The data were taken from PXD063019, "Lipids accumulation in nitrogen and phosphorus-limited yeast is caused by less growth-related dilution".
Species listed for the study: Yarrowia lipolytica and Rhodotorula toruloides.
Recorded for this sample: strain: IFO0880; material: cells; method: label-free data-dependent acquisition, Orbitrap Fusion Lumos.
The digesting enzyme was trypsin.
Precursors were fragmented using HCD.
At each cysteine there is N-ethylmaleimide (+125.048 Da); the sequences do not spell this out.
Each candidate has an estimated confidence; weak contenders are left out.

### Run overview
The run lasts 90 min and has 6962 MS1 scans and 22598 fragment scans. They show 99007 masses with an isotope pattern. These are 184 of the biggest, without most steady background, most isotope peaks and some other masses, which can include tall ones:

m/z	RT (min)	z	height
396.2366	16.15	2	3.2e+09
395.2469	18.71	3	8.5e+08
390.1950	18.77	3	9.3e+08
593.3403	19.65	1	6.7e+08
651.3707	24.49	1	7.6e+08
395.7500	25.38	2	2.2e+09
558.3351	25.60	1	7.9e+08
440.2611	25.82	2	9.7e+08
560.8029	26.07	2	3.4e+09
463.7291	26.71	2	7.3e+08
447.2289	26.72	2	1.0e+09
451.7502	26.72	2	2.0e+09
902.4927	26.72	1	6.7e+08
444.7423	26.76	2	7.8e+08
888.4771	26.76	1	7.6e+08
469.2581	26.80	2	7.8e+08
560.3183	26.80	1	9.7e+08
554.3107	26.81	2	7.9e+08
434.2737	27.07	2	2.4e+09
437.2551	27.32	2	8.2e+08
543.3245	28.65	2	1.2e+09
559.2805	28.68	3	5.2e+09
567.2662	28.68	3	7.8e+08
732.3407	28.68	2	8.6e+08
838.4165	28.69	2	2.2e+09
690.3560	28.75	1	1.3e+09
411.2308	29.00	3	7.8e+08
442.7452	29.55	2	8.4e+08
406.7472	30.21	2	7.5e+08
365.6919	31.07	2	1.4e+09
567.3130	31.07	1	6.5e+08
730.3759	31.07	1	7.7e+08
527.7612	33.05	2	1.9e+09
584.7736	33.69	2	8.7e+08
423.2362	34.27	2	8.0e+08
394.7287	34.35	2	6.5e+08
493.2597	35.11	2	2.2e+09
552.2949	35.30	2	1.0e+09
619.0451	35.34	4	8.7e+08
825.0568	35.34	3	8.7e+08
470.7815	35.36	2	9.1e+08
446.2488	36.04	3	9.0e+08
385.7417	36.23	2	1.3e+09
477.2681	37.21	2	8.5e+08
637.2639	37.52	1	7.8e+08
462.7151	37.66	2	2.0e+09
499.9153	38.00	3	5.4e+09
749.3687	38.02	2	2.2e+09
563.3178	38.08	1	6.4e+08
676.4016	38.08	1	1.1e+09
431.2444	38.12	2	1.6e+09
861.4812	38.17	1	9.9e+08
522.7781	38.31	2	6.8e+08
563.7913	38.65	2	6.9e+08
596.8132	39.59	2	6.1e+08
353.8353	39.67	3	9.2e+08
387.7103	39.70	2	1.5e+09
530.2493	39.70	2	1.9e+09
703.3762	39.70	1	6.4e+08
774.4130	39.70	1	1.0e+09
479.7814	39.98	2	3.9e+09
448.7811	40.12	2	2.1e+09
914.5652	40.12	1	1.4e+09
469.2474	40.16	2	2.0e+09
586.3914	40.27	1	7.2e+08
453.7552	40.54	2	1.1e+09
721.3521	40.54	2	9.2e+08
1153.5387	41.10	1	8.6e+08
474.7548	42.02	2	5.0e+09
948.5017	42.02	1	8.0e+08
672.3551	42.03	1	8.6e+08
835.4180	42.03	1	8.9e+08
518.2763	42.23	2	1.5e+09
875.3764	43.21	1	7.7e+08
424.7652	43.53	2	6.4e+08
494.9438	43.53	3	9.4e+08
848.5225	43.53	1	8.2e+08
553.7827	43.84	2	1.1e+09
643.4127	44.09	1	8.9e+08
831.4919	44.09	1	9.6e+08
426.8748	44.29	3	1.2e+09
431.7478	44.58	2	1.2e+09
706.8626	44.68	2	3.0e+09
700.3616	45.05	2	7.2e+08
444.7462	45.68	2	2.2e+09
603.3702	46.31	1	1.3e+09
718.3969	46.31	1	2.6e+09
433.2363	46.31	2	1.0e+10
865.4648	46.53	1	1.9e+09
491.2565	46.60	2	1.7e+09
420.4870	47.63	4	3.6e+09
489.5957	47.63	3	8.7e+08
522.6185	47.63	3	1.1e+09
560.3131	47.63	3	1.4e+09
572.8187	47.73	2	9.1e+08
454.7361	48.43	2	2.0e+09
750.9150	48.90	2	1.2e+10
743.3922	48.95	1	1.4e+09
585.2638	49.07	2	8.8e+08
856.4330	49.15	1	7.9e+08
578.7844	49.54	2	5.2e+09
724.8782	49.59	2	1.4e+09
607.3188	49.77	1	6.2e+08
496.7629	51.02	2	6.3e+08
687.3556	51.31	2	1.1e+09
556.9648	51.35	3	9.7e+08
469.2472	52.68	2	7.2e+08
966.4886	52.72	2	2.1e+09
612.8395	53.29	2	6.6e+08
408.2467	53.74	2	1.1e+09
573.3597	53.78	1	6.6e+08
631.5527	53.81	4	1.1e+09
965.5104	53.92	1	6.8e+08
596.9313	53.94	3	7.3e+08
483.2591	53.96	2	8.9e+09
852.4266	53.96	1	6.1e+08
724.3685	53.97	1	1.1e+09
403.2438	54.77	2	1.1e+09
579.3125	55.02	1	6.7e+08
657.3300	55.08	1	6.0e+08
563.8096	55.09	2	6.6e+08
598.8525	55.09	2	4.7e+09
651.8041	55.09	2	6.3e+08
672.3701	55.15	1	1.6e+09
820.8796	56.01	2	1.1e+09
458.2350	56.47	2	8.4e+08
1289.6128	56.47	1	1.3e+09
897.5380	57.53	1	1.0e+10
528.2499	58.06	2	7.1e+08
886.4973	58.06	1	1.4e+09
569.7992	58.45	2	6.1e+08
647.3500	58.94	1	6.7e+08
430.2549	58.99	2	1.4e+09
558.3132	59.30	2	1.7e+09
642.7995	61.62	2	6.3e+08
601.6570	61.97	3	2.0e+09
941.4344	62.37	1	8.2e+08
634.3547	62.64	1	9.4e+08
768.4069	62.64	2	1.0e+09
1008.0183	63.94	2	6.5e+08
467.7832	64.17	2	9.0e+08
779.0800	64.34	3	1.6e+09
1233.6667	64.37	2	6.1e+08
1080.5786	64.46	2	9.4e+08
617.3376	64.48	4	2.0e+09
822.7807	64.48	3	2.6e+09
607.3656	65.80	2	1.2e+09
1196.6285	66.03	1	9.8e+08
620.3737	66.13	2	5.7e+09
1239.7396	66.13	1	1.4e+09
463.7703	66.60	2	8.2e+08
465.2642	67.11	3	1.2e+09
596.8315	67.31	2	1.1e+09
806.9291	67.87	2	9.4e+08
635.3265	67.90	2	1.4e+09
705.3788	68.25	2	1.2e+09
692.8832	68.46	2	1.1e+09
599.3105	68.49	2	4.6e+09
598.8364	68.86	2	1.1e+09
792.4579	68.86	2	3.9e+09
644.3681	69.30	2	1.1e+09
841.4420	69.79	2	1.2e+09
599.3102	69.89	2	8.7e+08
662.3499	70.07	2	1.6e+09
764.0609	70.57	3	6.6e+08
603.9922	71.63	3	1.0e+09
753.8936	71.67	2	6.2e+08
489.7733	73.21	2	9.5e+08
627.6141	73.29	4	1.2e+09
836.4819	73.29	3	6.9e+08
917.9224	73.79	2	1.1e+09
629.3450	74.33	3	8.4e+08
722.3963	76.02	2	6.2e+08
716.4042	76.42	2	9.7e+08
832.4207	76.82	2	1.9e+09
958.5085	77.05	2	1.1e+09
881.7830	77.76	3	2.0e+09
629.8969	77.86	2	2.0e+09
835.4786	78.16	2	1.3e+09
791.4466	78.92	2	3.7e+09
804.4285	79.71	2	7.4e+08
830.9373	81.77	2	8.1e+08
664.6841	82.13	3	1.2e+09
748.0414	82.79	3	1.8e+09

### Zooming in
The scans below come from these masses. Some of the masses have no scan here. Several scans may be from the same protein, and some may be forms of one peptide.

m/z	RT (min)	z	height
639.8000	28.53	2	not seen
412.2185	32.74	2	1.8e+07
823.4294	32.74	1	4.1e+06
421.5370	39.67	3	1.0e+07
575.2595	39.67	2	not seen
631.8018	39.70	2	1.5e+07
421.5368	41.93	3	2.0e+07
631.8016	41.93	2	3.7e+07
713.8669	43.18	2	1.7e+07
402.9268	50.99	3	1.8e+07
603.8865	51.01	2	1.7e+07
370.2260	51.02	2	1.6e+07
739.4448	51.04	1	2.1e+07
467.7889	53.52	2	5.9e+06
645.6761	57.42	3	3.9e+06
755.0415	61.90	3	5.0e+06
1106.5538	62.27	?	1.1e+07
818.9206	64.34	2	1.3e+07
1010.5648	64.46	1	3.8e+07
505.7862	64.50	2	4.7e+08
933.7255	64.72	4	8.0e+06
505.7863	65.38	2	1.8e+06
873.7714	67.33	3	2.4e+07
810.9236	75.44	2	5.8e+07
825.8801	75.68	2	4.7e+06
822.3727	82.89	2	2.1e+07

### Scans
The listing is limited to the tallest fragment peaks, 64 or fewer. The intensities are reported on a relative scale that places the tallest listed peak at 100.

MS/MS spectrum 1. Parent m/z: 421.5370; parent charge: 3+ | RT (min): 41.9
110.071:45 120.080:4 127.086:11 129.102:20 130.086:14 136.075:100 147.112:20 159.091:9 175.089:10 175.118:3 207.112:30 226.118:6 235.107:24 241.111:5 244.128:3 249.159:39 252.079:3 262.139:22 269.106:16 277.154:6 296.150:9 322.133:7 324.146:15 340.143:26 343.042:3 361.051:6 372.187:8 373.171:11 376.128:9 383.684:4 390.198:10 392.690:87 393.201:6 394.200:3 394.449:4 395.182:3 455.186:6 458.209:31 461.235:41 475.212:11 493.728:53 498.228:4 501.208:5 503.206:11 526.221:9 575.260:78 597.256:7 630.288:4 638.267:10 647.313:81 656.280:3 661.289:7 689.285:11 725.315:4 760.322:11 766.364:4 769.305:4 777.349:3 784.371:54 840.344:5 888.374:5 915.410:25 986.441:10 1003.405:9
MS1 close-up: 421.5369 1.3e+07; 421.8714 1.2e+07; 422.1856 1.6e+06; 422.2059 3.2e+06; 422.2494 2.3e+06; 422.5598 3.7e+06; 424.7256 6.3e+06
Best candidate: IYAMHWAQDK (99%)
From: Heterotrimeric G-protein beta subunit (G-beta, Gpb) (AAT19DRAFT_14242, A0A2T0AB34)
Ion assignments:
mz,ion
147.11,y1
262.14,y2
390.20,y3
461.24,y4
647.31,y5
784.37,y6
392.69,y6++
915.41,y7
458.21,y7++
986.44,y8
493.73,y8++
575.26,y9++
277.15,b2
129.10,y1-H2O
130.09,y1-NH3
244.13,y2-H2O
372.19,y3-H2O
373.17,y3-NH3
630.29,y5-NH3
766.36,y6-H2O
383.68,y6-H2O++
249.16,a2
207.11,internal YA-CO
235.11,internal YA
241.11,internal MH-CO
269.11,internal MH
296.15,internal HW-CO
324.15,internal HW
340.14,internal AMH
395.18,internal HWA
455.19,internal MHW
501.21,internal WAQD
503.21,internal YAMH
526.22,internal AMHW
110.07,imm(H)
136.08,imm(Y)
159.09,imm(W)

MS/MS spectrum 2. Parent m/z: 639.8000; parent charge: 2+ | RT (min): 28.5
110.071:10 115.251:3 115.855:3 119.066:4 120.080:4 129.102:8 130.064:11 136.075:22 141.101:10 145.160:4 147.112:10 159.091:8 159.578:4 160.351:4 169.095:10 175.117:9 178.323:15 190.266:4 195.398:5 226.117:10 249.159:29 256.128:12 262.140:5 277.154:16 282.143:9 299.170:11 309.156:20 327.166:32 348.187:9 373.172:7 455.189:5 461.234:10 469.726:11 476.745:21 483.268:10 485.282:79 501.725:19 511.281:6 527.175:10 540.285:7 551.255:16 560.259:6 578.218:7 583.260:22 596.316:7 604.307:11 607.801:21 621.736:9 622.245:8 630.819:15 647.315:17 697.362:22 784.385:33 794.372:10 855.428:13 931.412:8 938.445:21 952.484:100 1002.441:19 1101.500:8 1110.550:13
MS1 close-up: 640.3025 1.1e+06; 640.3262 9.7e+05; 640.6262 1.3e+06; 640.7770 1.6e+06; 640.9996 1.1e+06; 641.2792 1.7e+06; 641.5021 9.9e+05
Compared with scan 1, the neutral mass is about 16.00 Da heavier. Shared peaks include that scan's b2, y1, y2, y4, y5 and y6. Shifted by that mass, divided by the ion's charge: scan 1's y7 to 931.41, y8 to 1002.44, y8++ to 501.73, y9++ to 583.26.
Best candidate: IYAM(+15.99)HWAQDK (99%)
From: Heterotrimeric G-protein beta subunit (G-beta, Gpb) (AAT19DRAFT_14242, A0A2T0AB34)
Ion assignments:
mz,ion
147.11,y1
262.14,y2
461.23,y4
647.32,y5
784.39,y6
931.41,y7
1002.44,y8
501.73,y8++
583.26,y9++
277.15,b2
348.19,b3
129.10,y1-H2O
373.17,y3-NH3
938.45,y8-CH4SO
469.73,y8-CH4SO++
551.26,y9-CH4SO++
249.16,a2
607.80,p-CH4SO++
110.07,imm(H)
136.08,imm(Y)
159.09,imm(W)
Likely also present: APGTPASPDPNVR, 2+, precursor 639.82. Ions: b2 169.10, y1 175.12, b3 226.12, b4 327.17, y4 485.28, y6 697.36, y8 855.43, y9 952.48, y11 1110.55

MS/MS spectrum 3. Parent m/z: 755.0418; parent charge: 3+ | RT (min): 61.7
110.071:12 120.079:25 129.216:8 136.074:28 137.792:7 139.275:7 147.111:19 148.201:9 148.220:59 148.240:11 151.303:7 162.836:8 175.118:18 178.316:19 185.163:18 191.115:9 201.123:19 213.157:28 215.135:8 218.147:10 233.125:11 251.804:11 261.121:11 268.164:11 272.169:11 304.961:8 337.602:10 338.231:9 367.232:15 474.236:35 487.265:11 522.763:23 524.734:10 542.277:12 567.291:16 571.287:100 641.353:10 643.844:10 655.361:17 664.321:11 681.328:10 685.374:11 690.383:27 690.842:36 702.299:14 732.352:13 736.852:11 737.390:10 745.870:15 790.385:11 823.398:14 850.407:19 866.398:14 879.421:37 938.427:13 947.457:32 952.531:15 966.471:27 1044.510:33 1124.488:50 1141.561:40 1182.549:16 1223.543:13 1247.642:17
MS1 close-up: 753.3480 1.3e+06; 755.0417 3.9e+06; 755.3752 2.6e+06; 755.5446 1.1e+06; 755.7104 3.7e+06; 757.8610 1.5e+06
Best candidate: AFSSLPTSSPFPPPPADSPHAR (90%)
From: Proteophosphoglycan ppg4 (FGENESH: predicted gene_1.600, A0A0K3C508)
Ion assignments:
mz,ion
175.12,y1
567.29,y5
850.41,y8
947.46,y9
474.24,y9++
1044.51,y10
522.76,y10++
1141.56,y11
571.29,y11++
736.85,y14++
879.42,y17++
664.32,y6-H2O
191.12,a2
110.07,imm(H)
120.08,imm(F)

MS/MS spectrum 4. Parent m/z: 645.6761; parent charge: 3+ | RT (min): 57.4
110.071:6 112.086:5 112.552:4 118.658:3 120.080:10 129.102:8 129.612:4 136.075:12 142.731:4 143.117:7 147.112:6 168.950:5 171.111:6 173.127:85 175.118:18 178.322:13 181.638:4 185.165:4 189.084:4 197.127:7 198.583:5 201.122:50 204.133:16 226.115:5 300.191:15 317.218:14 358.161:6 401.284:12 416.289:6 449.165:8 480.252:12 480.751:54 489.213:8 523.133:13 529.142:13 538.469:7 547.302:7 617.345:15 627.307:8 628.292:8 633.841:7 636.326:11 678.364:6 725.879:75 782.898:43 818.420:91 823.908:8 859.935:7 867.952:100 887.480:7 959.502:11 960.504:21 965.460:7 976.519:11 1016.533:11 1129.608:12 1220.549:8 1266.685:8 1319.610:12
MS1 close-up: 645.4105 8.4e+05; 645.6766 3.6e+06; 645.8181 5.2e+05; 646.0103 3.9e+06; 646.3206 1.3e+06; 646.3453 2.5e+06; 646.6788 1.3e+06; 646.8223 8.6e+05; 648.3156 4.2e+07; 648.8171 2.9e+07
Best candidate: SLVANPSHLEAEDGVVLGK (99%)
From: 2-oxoglutarate dehydrogenase, mitochondrial (FGENESH: predicted gene_11.277, A0A0K3CN74)
Ion assignments:
mz,ion
147.11,y1
204.13,y2
317.22,y3
416.29,y4
887.48,y9
1016.53,y10
1129.61,y11
633.84,y12++
725.88,y14++
782.90,y15++
818.42,y16++
867.95,y17++
201.12,b2
300.19,b3
129.10,y1-H2O
173.13,a2
143.12,internal VA-CO
171.11,internal VA
110.07,imm(H)

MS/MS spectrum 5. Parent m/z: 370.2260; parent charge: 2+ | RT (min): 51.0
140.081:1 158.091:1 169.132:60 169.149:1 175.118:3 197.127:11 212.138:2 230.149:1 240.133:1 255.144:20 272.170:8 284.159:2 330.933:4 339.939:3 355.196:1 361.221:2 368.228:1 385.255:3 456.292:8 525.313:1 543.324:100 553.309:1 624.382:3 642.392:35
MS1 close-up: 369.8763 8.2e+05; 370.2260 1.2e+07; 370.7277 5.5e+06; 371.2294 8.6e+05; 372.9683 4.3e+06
Best candidate: PVSAIPR (99%)
From: BY PROTMAP: gi|342319468|gb|EGU11416.1| Anaphase promoting complex subunit 1 [Rhodotorula glutinis ATCC 204091] (FGENESH: predicted gene_13.71, A0A0K3CPK3)
Ion assignments:
mz,ion
175.12,y1
272.17,y2
385.26,y3
456.29,y4
543.32,y5
642.39,y6
197.13,b2
284.16,b3
355.20,b4
158.09,y1-NH3
255.14,y2-NH3
368.23,y3-NH3
525.31,y5-H2O
624.38,y6-H2O
169.13,a2
361.22,p-H2O++

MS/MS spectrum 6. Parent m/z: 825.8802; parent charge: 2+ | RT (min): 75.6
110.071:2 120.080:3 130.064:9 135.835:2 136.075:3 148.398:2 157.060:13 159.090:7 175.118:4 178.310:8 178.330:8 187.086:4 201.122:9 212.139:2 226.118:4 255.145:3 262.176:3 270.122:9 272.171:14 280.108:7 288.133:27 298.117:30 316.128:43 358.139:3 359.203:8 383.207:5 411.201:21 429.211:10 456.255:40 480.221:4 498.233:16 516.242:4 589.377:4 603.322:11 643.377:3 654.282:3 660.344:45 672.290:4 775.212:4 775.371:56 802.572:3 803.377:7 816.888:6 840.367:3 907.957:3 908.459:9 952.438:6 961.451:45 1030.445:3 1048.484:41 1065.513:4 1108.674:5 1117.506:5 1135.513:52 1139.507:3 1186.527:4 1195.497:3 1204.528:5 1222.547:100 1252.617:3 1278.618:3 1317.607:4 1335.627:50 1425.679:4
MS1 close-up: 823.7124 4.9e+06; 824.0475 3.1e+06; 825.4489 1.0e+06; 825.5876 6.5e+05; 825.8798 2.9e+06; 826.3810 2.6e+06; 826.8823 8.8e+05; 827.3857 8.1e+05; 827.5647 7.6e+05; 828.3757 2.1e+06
Best candidate: EWLSSSWDGFPSPR (99%)
From: 2-oxoglutarate dehydrogenase, mitochondrial (FGENESH: predicted gene_11.277, A0A0K3CN74)
Ion assignments:
mz,ion
175.12,y1
272.17,y2
359.20,y3
456.26,y4
603.32,y5
660.34,y6
775.37,y7
961.45,y8
1048.48,y9
1135.51,y10
1222.55,y11
1335.63,y12
316.13,b2
429.21,b3
516.24,b4
1195.50,b10
255.15,y2-NH3
1117.51,y10-H2O
1204.53,y11-H2O
1317.61,y12-H2O
298.12,b2-H2O
411.20,b3-H2O
498.23,b4-H2O
672.29,b6-H2O
288.13,a2
201.12,internal LS
120.08,imm(F)
159.09,imm(W)

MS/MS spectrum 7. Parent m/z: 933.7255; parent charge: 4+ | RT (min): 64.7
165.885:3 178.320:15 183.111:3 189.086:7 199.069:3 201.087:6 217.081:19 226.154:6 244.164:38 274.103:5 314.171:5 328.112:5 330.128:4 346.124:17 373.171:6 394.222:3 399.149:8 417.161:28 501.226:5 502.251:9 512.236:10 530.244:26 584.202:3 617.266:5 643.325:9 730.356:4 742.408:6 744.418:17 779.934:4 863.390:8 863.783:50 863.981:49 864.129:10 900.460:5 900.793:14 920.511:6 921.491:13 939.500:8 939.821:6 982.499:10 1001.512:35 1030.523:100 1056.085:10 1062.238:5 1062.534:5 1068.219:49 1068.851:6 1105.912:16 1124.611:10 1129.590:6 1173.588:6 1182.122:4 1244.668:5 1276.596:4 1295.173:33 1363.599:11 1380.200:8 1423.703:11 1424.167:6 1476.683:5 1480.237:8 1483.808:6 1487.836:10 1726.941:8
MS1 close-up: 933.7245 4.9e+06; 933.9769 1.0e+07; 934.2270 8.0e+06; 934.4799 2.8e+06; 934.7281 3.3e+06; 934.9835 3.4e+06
Best candidate: SEEALISGEVQPEDHGLVDPAAPQSVRPPTGPGGIPK (99%)
From: Large ribosomal subunit protein uL2m (FGENESH: predicted gene_8.105, A0A0K3CFA8)
Ion assignments:
mz,ion
244.16,y2
920.51,y10
1487.84,y15
744.42,y15++
779.93,y16++
1726.94,y18
863.98,y18++
921.49,y19++
1056.09,y22++
1124.61,y23++
1182.12,y24++
1295.17,y26++
863.78,y26+++
939.50,y28+++
982.50,y29+++
1001.51,y30+++
1030.52,y31+++
1068.22,y32+++
1105.91,y33+++
1129.59,y34+++
217.08,b2
346.12,b3
417.16,b4
530.24,b5
643.33,b6
730.36,b7
226.15,y2-H2O
199.07,b2-H2O
328.11,b3-H2O
399.15,b4-H2O
512.24,b5-H2O
189.09,a2
502.25,a5
201.09,internal EA
274.10,internal SGE
314.17,internal EAL
330.13,internal EEA
373.17,internal SGEV

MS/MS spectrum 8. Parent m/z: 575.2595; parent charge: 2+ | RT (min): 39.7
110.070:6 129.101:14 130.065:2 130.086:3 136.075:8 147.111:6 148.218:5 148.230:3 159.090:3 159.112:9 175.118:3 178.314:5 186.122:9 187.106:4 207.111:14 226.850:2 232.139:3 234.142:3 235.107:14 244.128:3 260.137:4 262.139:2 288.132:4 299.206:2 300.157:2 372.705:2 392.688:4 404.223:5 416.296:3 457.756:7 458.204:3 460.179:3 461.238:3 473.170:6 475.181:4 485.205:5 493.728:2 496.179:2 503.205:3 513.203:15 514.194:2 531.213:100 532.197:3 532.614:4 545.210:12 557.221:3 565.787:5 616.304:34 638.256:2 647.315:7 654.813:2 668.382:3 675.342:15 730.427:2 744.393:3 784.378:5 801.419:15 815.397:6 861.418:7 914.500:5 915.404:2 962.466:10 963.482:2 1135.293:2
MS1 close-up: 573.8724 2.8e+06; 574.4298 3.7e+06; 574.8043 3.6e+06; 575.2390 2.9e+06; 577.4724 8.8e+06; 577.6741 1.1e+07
Relative to scan 1, the neutral mass is about 113.08 Da lighter. Recurring here: scan 1's y2, y4, y5, y6, y6++, y7, y7++ and y8++.
Best candidate: YAMHWAQDK (99%)
From: Heterotrimeric G-protein beta subunit (G-beta, Gpb) (AAT19DRAFT_14242, A0A2T0AB34)
Ion assignments:
mz,ion
147.11,y1
262.14,y2
461.24,y4
647.32,y5
784.38,y6
392.69,y6++
915.40,y7
458.20,y7++
493.73,y8++
235.11,b2
503.21,b4
129.10,y1-H2O
130.09,y1-NH3
244.13,y2-H2O
485.21,b4-H2O
207.11,a2
110.07,imm(H)
136.08,imm(Y)
159.09,imm(W)

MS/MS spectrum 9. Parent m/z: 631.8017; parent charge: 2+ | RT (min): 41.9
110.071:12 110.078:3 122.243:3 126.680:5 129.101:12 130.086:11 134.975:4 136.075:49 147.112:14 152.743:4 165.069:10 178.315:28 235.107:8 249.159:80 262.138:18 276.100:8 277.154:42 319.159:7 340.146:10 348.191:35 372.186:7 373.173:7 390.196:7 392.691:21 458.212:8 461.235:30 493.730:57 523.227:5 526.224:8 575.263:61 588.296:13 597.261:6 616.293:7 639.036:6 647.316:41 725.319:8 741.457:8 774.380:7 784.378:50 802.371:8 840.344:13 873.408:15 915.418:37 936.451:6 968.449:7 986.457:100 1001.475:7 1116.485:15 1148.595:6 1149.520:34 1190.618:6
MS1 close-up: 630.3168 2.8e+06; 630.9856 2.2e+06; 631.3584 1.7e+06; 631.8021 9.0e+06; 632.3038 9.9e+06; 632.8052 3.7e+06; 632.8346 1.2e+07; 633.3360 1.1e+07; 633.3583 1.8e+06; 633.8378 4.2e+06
The same neutral mass as scan 1, at another charge and at about the same time. Shared peaks include that scan's y5, y6, y6++, y7, y7++, y8, y8++ and y9++.
Best candidate: IYAMHWAQDK (99%)
From: Heterotrimeric G-protein beta subunit (G-beta, Gpb) (AAT19DRAFT_14242, A0A2T0AB34)
Ion assignments:
mz,ion
147.11,y1
262.14,y2
390.20,y3
461.24,y4
647.32,y5
784.38,y6
392.69,y6++
915.42,y7
458.21,y7++
986.46,y8
493.73,y8++
1149.52,y9
575.26,y9++
277.15,b2
348.19,b3
616.29,b5
802.37,b6
873.41,b7
1001.48,b8
1116.49,b9
129.10,y1-H2O
130.09,y1-NH3
372.19,y3-H2O
373.17,y3-NH3
968.45,y8-H2O
249.16,a2
588.30,a5
774.38,a6
235.11,internal YA
340.15,internal AMH
526.22,internal AMHW
110.07,imm(H)
136.08,imm(Y)

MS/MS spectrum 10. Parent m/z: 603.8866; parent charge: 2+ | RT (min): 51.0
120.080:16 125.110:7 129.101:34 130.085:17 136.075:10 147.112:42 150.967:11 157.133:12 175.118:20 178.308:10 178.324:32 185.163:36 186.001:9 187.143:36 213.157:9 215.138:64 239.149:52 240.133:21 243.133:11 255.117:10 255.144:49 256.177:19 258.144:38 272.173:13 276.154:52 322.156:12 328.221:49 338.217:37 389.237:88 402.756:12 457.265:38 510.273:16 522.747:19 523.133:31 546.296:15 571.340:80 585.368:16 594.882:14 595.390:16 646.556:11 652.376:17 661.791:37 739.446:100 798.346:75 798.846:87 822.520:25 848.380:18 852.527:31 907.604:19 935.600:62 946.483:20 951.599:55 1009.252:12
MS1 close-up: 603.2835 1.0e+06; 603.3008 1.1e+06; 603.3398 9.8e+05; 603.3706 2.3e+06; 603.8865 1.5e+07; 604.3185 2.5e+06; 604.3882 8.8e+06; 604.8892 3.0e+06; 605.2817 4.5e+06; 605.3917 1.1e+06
Relative to scan 5, the neutral mass is about 467.32 Da heavier. The two peak together, so the shorter may have broken off the longer in the ion source. The peaks in common include that scan's y1 and y2. Moved by the same mass: scan 5's b4 to 822.52 (b8 here).
Best candidate: VRVIPVSAIPR (99%)
From: BY PROTMAP: gi|342319468|gb|EGU11416.1| Anaphase promoting complex subunit 1 [Rhodotorula glutinis ATCC 204091] (FGENESH: predicted gene_13.71, A0A0K3CPK3)
Ion assignments:
mz,ion
175.12,y1
272.17,y2
739.45,y7
852.53,y8
951.60,y9
256.18,b2
822.52,b8
935.60,b9
255.14,y2-NH3
239.15,b2-NH3
338.22,b3-NH3
402.76,b8-H2O++
907.60,a9
594.88,p-H2O++
240.13,internal VSA-H2O
258.14,internal VSA

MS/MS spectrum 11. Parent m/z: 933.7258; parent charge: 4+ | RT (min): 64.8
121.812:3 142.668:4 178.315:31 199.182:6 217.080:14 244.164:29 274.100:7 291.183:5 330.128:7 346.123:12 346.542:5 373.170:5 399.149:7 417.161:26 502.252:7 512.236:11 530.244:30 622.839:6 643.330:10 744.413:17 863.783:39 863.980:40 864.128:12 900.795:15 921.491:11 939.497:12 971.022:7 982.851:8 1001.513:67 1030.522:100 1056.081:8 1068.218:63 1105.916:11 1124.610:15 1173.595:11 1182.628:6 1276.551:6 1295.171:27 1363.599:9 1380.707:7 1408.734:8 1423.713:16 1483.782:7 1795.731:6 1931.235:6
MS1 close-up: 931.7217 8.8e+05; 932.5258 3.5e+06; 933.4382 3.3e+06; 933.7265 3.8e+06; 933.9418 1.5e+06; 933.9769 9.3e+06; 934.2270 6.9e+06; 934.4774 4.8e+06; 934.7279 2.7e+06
Same precursor as scan 7 and at about the same time. The peaks in common include that scan's y23++, y26++, y26+++, y28+++, y30+++, y31+++, y32+++ and y33+++.
Best candidate: SEEALISGEVQPEDHGLVDPAAPQSVRPPTGPGGIPK (90%)
From: Large ribosomal subunit protein uL2m (FGENESH: predicted gene_8.105, A0A0K3CFA8)
Ion assignments:
mz,ion
244.16,y2
744.41,y15++
863.98,y18++
921.49,y19++
971.02,y20++
1056.08,y22++
1124.61,y23++
1295.17,y26++
863.78,y26+++
1408.73,y28++
939.50,y28+++
1001.51,y30+++
1030.52,y31+++
1068.22,y32+++
1105.92,y33+++
217.08,b2
346.12,b3
417.16,b4
530.24,b5
643.33,b6
399.15,b4-H2O
512.24,b5-H2O
502.25,a5
330.13,internal EEA
373.17,internal SGEV

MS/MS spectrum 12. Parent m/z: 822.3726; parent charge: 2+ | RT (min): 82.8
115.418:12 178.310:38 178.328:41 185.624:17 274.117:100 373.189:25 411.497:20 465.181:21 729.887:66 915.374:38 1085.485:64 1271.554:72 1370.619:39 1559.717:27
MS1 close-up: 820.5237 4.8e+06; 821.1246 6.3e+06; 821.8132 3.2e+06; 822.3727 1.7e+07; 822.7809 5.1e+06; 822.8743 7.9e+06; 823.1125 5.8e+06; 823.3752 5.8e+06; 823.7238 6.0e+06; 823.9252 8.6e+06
Best candidate: SWVWGLMEESYEK (90%)
From: 2-oxoglutarate dehydrogenase, mitochondrial (FGENESH: predicted gene_11.277, A0A0K3CN74)
Ion assignments:
mz,ion
915.37,y7
1085.49,y9
1271.55,y10
1370.62,y11
274.12,b2
373.19,b3

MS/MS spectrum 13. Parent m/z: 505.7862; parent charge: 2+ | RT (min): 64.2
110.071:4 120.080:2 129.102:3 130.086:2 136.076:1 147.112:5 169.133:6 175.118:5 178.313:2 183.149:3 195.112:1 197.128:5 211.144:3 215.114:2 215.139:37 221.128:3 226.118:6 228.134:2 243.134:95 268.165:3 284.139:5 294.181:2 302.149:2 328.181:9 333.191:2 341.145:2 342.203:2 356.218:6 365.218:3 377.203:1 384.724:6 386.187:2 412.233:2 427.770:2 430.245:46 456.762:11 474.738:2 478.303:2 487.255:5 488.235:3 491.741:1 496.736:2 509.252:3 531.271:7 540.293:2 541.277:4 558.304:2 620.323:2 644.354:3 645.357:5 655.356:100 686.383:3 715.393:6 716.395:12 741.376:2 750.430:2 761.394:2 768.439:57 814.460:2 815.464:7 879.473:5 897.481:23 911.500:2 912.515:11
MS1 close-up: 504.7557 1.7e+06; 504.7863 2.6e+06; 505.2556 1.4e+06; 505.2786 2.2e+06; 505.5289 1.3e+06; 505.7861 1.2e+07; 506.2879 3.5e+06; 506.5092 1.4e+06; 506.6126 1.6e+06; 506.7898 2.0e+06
Best candidate: IEIPQPWK (99%)
From: 2-oxoglutarate dehydrogenase, mitochondrial (FGENESH: predicted gene_11.277, A0A0K3CN74)
Ion assignments:
mz,ion
147.11,y1
333.19,y2
430.25,y3
558.30,y4
655.36,y5
328.18,y5++
768.44,y6
384.72,y6++
897.48,y7
243.13,b2
356.22,b3
129.10,y1-H2O
130.09,y1-NH3
412.23,y3-H2O
540.29,y4-H2O
541.28,y4-NH3
879.47,y7-H2O
215.14,a2
183.15,internal IP-CO
211.14,internal IP
226.12,internal PQ
284.14,internal PW
509.25,internal PQPW

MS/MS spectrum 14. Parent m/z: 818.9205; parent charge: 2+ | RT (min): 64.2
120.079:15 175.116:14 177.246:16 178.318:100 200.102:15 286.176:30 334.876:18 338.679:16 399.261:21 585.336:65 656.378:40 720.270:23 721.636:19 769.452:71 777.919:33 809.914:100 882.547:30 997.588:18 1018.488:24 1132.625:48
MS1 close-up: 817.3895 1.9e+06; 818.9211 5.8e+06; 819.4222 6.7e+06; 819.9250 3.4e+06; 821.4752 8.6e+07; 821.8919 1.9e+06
Best candidate: QTGAM(+15.99)SYILAPAELR (90%)
From: Large ribosomal subunit protein uL2m (FGENESH: predicted gene_8.105, A0A0K3CFA8)
Ion assignments:
mz,ion
175.12,y1
585.34,y5
656.38,y6
769.45,y7
882.55,y8
1132.63,y10
809.91,p-H2O++

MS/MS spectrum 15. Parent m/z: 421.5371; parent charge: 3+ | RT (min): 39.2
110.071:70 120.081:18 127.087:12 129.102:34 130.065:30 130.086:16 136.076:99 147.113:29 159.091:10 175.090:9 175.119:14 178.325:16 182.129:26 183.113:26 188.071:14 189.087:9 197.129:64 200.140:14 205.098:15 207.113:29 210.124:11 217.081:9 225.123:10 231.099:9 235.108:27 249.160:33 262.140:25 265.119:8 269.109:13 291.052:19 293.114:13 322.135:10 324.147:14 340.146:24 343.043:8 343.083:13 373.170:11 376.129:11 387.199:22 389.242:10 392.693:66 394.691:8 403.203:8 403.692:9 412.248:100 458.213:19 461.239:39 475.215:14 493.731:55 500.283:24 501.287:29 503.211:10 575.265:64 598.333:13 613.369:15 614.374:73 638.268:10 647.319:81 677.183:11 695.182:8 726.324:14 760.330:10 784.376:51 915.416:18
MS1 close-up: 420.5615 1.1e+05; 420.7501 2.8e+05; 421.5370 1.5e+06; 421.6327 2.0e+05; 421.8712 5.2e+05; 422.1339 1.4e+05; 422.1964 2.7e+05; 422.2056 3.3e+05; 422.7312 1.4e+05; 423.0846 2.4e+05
The same precursor as scan 1, but 3 min earlier. Recurring here: scan 1's y4, y5, y6, y6++, y7, y7++, y8++ and y9++.
Best candidate: IYAMHWAQDK (99%)
From: Heterotrimeric G-protein beta subunit (G-beta, Gpb) (AAT19DRAFT_14242, A0A2T0AB34)
Ion assignments:
mz,ion
147.11,y1
262.14,y2
461.24,y4
647.32,y5
784.38,y6
392.69,y6++
915.42,y7
458.21,y7++
493.73,y8++
575.27,y9++
129.10,y1-H2O
130.09,y1-NH3
373.17,y3-NH3
249.16,a2
207.11,internal YA-CO
235.11,internal YA
269.11,internal MH
324.15,internal HW
340.15,internal AMH
503.21,internal YAMH
110.07,imm(H)
136.08,imm(Y)
159.09,imm(W)

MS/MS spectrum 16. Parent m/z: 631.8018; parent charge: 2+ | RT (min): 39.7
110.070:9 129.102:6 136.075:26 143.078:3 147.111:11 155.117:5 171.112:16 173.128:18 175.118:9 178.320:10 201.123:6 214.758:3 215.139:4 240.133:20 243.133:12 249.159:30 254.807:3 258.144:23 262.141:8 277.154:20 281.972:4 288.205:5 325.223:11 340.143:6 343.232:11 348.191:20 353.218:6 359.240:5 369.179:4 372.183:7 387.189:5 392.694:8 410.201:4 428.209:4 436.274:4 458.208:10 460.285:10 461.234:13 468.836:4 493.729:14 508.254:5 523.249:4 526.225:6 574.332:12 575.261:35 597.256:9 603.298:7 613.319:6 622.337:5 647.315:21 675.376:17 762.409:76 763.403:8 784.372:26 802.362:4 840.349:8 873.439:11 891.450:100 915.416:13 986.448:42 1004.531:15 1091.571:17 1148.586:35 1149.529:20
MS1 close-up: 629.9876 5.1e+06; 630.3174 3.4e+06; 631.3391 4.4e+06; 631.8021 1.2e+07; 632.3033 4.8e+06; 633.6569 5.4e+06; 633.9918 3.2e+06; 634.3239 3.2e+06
Same neutral mass as scan 1, in a different charge state, but 2 min earlier. The peaks in common include scan 1's y5, y6, y6++, y7, y7++, y8, y8++ and y9++.
Best candidate: IYAMHWAQDK (99%)
From: Heterotrimeric G-protein beta subunit (G-beta, Gpb) (AAT19DRAFT_14242, A0A2T0AB34)
Ion assignments:
mz,ion
147.11,y1
262.14,y2
461.23,y4
647.32,y5
784.37,y6
392.69,y6++
915.42,y7
458.21,y7++
986.45,y8
493.73,y8++
1149.53,y9
575.26,y9++
277.15,b2
348.19,b3
802.36,b6
129.10,y1-H2O
372.18,y3-H2O
428.21,b7-H2O++
249.16,a2
340.14,internal AMH
526.23,internal AMHW
110.07,imm(H)
136.08,imm(Y)
Likely also present: IGSIESTNTALR, 2+, precursor 631.34. Ions: b2 171.11, y1 175.12, b3 258.14, y2 288.21, y3 359.24, y4 460.29, y5 574.33, y6 675.38, y7 762.41, y8 891.45, y9 1004.53, y10 1091.57, y11 1148.59

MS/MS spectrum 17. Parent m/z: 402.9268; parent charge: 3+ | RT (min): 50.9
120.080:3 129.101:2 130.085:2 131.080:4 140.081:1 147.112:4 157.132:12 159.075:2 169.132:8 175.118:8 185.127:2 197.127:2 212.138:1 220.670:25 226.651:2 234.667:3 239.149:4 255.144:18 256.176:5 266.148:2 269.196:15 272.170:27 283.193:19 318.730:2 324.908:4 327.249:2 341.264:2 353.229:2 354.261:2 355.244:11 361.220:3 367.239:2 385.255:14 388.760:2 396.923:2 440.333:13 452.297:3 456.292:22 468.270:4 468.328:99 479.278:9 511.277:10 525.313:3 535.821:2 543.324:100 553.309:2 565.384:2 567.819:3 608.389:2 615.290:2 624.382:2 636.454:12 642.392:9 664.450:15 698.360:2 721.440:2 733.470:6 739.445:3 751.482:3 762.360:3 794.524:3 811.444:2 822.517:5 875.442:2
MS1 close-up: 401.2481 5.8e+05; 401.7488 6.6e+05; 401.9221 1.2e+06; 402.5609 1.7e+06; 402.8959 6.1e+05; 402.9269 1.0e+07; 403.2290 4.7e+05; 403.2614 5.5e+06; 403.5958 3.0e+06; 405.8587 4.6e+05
The same neutral mass as scan 10, in a different charge state and at about the same time. Recurring here: scan 10's b2, b8, y1, y2 and y7.
Best candidate: VRVIPVSAIPR (99%)
From: BY PROTMAP: gi|342319468|gb|EGU11416.1| Anaphase promoting complex subunit 1 [Rhodotorula glutinis ATCC 204091] (FGENESH: predicted gene_13.71, A0A0K3CPK3)
Ion assignments:
mz,ion
175.12,y1
272.17,y2
385.26,y3
456.29,y4
543.32,y5
642.39,y6
739.45,y7
256.18,b2
355.24,b3
468.33,b4
234.67,b4++
565.38,b5
283.19,b5++
664.45,b6
751.48,b7
822.52,b8
255.14,y2-NH3
525.31,y5-H2O
624.38,y6-H2O
721.44,y7-H2O
361.22,y7-H2O++
239.15,b2-NH3
120.08,b2-NH3++
733.47,b7-H2O
367.24,b7-H2O++
327.25,a3
440.33,a4
636.45,a6
794.52,a8
396.92,p-H2O+++
131.08,internal SA-CO
157.13,internal AI-CO
159.08,internal SA
169.13,internal PV-CO
185.13,internal AI
197.13,internal PV

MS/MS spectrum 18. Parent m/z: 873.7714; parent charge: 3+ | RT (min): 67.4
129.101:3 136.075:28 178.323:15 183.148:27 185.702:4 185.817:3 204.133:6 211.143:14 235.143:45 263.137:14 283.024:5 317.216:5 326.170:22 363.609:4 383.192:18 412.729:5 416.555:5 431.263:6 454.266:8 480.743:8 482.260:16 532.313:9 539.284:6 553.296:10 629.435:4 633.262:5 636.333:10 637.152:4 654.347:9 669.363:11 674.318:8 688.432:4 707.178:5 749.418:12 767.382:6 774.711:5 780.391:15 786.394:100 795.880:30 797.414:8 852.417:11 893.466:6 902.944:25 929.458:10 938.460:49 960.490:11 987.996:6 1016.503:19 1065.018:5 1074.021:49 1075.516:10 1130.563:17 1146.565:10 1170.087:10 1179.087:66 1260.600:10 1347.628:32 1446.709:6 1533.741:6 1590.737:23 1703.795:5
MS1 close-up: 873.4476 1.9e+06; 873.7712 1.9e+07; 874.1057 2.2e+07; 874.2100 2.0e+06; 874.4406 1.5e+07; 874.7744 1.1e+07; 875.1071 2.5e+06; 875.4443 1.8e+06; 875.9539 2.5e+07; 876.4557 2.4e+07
Best candidate: YVPLDGVATIGSVSNADYQHTNLGK (99%)
From: Large ribosomal subunit protein uL2m (FGENESH: predicted gene_8.105, A0A0K3CFA8)
Ion assignments:
mz,ion
204.13,y2
317.22,y3
431.26,y4
532.31,y5
669.36,y6
797.41,y7
960.49,y8
480.74,y8++
1075.52,y9
1146.57,y10
1260.60,y11
1347.63,y12
674.32,y12++
1446.71,y13
1533.74,y14
767.38,y14++
1590.74,y15
795.88,y15++
852.42,y16++
902.94,y17++
938.46,y18++
988.00,y19++
1016.50,y20++
1074.02,y21++
1130.56,y22++
1179.09,y23++
786.39,y23+++
263.14,b2
129.10,y1-H2O
780.39,y7-NH3
929.46,y18-H2O++
1065.02,y21-H2O++
1170.09,y23-H2O++
235.14,a2
183.15,internal PL-CO
211.14,internal PL
326.17,internal PLD
383.19,internal PLDG
482.26,internal PLDGV
553.30,internal PLDGVA
136.08,imm(Y)

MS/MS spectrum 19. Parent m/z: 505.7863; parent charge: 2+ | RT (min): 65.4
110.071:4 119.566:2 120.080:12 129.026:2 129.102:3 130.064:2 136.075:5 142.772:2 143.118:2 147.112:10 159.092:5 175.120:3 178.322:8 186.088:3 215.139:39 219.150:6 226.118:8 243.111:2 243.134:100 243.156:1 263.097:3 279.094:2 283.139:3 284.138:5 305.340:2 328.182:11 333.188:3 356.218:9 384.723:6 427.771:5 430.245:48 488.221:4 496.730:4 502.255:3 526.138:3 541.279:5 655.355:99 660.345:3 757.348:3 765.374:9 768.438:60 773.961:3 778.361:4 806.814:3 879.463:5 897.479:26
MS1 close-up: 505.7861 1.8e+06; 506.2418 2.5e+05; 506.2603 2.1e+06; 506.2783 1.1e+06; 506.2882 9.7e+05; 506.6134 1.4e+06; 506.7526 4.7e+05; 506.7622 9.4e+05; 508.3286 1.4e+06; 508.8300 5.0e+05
Same precursor as scan 13. The peaks in common include that scan's y1, y2, y3, y5, y5++, y6, y6++ and y7.
Best candidate: IEIPQPWK (99%)
From: 2-oxoglutarate dehydrogenase, mitochondrial (FGENESH: predicted gene_11.277, A0A0K3CN74)
Ion assignments:
mz,ion
147.11,y1
333.19,y2
430.25,y3
655.36,y5
328.18,y5++
768.44,y6
384.72,y6++
897.48,y7
243.13,b2
356.22,b3
129.10,y1-H2O
541.28,y4-NH3
879.46,y7-H2O
215.14,a2
226.12,internal PQ
284.14,internal PW
159.09,imm(W)

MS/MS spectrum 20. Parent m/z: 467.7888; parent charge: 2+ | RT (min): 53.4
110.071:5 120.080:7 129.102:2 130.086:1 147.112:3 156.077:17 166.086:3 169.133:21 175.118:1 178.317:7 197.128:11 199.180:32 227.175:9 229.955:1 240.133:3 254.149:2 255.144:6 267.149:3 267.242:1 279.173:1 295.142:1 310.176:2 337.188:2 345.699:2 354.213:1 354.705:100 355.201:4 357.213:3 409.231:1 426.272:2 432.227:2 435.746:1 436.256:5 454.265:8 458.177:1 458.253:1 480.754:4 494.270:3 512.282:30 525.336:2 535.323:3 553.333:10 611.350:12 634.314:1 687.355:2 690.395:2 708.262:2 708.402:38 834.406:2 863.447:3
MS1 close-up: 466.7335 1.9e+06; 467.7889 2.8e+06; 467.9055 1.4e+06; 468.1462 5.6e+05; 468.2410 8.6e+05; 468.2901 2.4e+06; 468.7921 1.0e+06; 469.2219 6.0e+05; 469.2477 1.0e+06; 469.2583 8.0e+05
Best candidate: LIPVGTVVH (99%)
From: Large ribosomal subunit protein uL2m (FGENESH: predicted gene_8.105, A0A0K3CFA8)
Ion assignments:
mz,ion
156.08,y1
255.14,y2
354.21,y3
512.28,y5
611.35,y6
708.40,y7
354.71,y7++
227.18,b2
494.27,y5-H2O
690.40,y7-H2O
345.70,y7-H2O++
199.18,a2
169.13,internal PV-CO
197.13,internal PV
254.15,internal PVG
357.21,internal VGTV
454.27,internal PVGTV
553.33,internal PVGTVV
110.07,imm(H)

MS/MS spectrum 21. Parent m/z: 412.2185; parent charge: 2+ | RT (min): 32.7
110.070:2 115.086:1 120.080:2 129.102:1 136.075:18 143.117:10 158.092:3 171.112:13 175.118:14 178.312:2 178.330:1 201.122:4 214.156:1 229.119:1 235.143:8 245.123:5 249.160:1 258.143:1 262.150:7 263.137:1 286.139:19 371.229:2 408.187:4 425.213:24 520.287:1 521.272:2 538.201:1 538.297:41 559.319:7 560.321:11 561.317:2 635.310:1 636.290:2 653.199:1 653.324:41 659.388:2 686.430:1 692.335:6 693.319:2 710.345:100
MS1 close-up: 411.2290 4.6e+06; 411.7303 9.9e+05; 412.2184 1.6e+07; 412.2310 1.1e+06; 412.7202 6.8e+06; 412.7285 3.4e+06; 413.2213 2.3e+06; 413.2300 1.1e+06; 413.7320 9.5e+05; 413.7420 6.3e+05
Best candidate: LGDLYSR (99%)
From: a variant or close relative of E2 ubiquitin-conjugating enzyme (Rt10032_c03g1517, A0A511KAW0)
Ion assignments:
mz,ion
175.12,y1
262.15,y2
425.21,y3
538.30,y4
653.32,y5
710.35,y6
171.11,b2
286.14,b3
158.09,y1-NH3
245.12,y2-NH3
408.19,y3-NH3
520.29,y4-H2O
521.27,y4-NH3
635.31,y5-H2O
692.34,y6-H2O
693.32,y6-NH3
143.12,a2
258.14,a3
201.12,internal DL-CO
229.12,internal DL
136.08,imm(Y)

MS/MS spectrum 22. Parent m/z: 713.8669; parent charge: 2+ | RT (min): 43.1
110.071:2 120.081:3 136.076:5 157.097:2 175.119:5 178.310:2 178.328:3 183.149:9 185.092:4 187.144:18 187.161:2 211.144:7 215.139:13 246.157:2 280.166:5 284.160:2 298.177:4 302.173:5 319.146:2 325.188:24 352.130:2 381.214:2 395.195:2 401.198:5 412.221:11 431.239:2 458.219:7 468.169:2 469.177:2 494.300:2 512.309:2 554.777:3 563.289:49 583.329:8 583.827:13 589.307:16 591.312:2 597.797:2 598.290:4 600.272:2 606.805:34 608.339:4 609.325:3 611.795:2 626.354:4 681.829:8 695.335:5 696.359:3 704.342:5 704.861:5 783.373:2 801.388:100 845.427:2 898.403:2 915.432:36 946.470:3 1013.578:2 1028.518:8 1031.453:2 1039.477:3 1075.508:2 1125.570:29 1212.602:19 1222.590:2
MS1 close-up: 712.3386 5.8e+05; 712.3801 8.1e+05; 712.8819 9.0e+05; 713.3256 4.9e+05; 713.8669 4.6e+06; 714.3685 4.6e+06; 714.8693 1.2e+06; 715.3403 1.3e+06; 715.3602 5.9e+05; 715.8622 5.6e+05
Best candidate: TLSPLNPDGTANAR (99%)
From: a variant or close relative of RHTO0S01e17018g1_1 (RHTO0S_01e17018g, A0A061ALK2)
Ion assignments:
mz,ion
175.12,y1
246.16,y2
431.24,y4
589.31,y6
704.34,y7
801.39,y8
401.20,y8++
915.43,y9
458.22,y9++
1028.52,y10
1125.57,y11
563.29,y11++
1212.60,y12
606.81,y12++
215.14,b2
302.17,b3
512.31,b5
626.35,b6
783.37,y8-H2O
898.40,y9-NH3
554.78,y11-NH3++
597.80,y12-H2O++
598.29,y12-NH3++
284.16,b3-H2O
381.21,b4-H2O
494.30,b5-H2O
608.34,b6-H2O
609.33,b6-NH3
187.14,a2
704.86,p-H2O++
157.10,internal SP-CO
183.15,internal PL-CO
185.09,internal SP
211.14,internal PL
280.17,internal LSP-H2O
298.18,internal LSP
325.19,internal PLN
412.22,internal SPLN

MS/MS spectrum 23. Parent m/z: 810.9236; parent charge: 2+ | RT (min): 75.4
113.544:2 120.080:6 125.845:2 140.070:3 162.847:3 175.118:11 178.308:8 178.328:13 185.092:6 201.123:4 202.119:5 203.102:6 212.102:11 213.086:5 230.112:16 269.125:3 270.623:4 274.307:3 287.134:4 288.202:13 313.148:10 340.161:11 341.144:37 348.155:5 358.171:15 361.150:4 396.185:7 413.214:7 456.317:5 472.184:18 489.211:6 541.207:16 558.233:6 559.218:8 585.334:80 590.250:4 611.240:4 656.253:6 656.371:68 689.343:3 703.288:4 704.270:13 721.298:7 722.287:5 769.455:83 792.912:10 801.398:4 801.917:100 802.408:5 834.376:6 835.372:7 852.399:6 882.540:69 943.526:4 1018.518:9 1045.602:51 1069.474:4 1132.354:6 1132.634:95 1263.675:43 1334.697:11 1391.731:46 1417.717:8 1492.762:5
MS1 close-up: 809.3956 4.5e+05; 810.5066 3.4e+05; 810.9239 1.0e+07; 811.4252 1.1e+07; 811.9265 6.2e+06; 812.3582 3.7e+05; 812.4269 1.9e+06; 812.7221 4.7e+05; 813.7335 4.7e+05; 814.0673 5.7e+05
Relative to scan 14, the neutral mass is about 15.99 Da lighter. The peaks in common include that scan's y1, y5, y6, y7, y8 and y10.
Best candidate: QTGAMSYILAPAELR (99%)
From: Large ribosomal subunit protein uL2m (FGENESH: predicted gene_8.105, A0A0K3CFA8)
Ion assignments:
mz,ion
175.12,y1
288.20,y2
585.33,y5
656.37,y6
769.46,y7
882.54,y8
1045.60,y9
1132.63,y10
1263.68,y11
1391.73,y13
230.11,b2
287.13,b3
358.17,b4
489.21,b5
212.10,b2-H2O
213.09,b2-NH3
269.13,b3-H2O
340.16,b4-H2O
341.14,b4-NH3
472.18,b5-NH3
558.23,b6-H2O
559.22,b6-NH3
721.30,b7-H2O
834.38,b8-H2O
202.12,a2
801.92,p-H2O++
802.41,p-NH3++

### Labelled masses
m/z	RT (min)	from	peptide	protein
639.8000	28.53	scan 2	IYAM(+15.99)HWAQDK	Heterotrimeric G-protein beta subunit (G-beta, Gpb) (A0A2T0AB34)
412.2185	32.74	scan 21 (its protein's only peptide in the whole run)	LGDLYSR	a variant or close relative of E2 ubiquitin-conjugating enzyme (A0A511KAW0) (rests on one peptide)
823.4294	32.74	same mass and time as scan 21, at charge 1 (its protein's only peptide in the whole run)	LGDLYSR	a variant or close relative of E2 ubiquitin-conjugating enzyme (A0A511KAW0) (rests on one peptide)
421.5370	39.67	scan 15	IYAMHWAQDK	Heterotrimeric G-protein beta subunit (G-beta, Gpb) (A0A2T0AB34)
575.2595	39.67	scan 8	YAMHWAQDK	Heterotrimeric G-protein beta subunit (G-beta, Gpb) (A0A2T0AB34)
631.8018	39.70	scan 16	IYAMHWAQDK	Heterotrimeric G-protein beta subunit (G-beta, Gpb) (A0A2T0AB34)
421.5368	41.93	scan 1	IYAMHWAQDK	Heterotrimeric G-protein beta subunit (G-beta, Gpb) (A0A2T0AB34)
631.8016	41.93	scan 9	IYAMHWAQDK	Heterotrimeric G-protein beta subunit (G-beta, Gpb) (A0A2T0AB34)
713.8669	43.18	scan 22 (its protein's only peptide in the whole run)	TLSPLNPDGTANAR	a variant or close relative of RHTO0S01e17018g1_1 (A0A061ALK2) (rests on one peptide)
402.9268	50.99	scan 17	VRVIPVSAIPR	BY PROTMAP: gi|342319468|gb|EGU11416.1| Anaphase promoting complex subunit 1 [Rhodotorula glutinis ATCC 204091] (A0A0K3CPK3)
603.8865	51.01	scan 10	VRVIPVSAIPR	BY PROTMAP: gi|342319468|gb|EGU11416.1| Anaphase promoting complex subunit 1 [Rhodotorula glutinis ATCC 204091] (A0A0K3CPK3)
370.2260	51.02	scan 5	PVSAIPR	BY PROTMAP: gi|342319468|gb|EGU11416.1| Anaphase promoting complex subunit 1 [Rhodotorula glutinis ATCC 204091] (A0A0K3CPK3)
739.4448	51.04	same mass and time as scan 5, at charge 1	PVSAIPR	BY PROTMAP: gi|342319468|gb|EGU11416.1| Anaphase promoting complex subunit 1 [Rhodotorula glutinis ATCC 204091] (A0A0K3CPK3)
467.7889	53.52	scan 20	LIPVGTVVH	Large ribosomal subunit protein uL2m (A0A0K3CFA8)
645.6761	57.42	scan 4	SLVANPSHLEAEDGVVLGK	2-oxoglutarate dehydrogenase, mitochondrial (A0A0K3CN74)
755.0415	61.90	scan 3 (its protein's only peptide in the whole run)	AFSSLPTSSPFPPPPADSPHAR	Proteophosphoglycan ppg4 (A0A0K3C508) (rests on one peptide)
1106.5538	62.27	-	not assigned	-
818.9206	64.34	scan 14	QTGAM(+15.99)SYILAPAELR	Large ribosomal subunit protein uL2m (A0A0K3CFA8)
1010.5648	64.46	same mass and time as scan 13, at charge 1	IEIPQPWK	2-oxoglutarate dehydrogenase, mitochondrial (A0A0K3CN74)
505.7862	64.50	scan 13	IEIPQPWK	2-oxoglutarate dehydrogenase, mitochondrial (A0A0K3CN74)
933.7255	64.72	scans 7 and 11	SEEALISGEVQPEDHGLVDPAAPQSVRPPTGPGGIPK	Large ribosomal subunit protein uL2m (A0A0K3CFA8)
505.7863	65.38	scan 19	IEIPQPWK	2-oxoglutarate dehydrogenase, mitochondrial (A0A0K3CN74)
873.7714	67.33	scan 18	YVPLDGVATIGSVSNADYQHTNLGK	Large ribosomal subunit protein uL2m (A0A0K3CFA8)
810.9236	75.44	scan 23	QTGAMSYILAPAELR	Large ribosomal subunit protein uL2m (A0A0K3CFA8)
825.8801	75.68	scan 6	EWLSSSWDGFPSPR	2-oxoglutarate dehydrogenase, mitochondrial (A0A0K3CN74)
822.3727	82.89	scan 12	SWVWGLMEESYEK	2-oxoglutarate dehydrogenase, mitochondrial (A0A0K3CN74)

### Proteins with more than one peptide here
- Scans 1, 2, 8, 9, 15 and 16: 2 peptides of Heterotrimeric G-protein beta subunit (G-beta, Gpb) (AAT19DRAFT_14242, A0A2T0AB34). These scans cover residues 65-74 of its 372 residues.
- Scans 4, 6, 12, 13 and 19: 4 peptides of 2-oxoglutarate dehydrogenase, mitochondrial (FGENESH: predicted gene_11.277, A0A0K3CN74). These scans cover residues 345-352, 475-493, 666-678 and 688-701 of its 1141 residues.
- Scans 5, 10 and 17: 2 peptides of BY PROTMAP: gi|342319468|gb|EGU11416.1| Anaphase promoting complex subunit 1 [Rhodotorula glutinis ATCC 204091] (FGENESH: predicted gene_13.71, A0A0K3CPK3). These scans cover residues 9-19 of its 2117 residues.
- Scans 7, 11, 14, 18, 20 and 23: 4 peptides of Large ribosomal subunit protein uL2m (FGENESH: predicted gene_8.105, A0A0K3CFA8). These scans cover residues 154-168, 189-225, 252-260 and 304-328 of its 407 residues.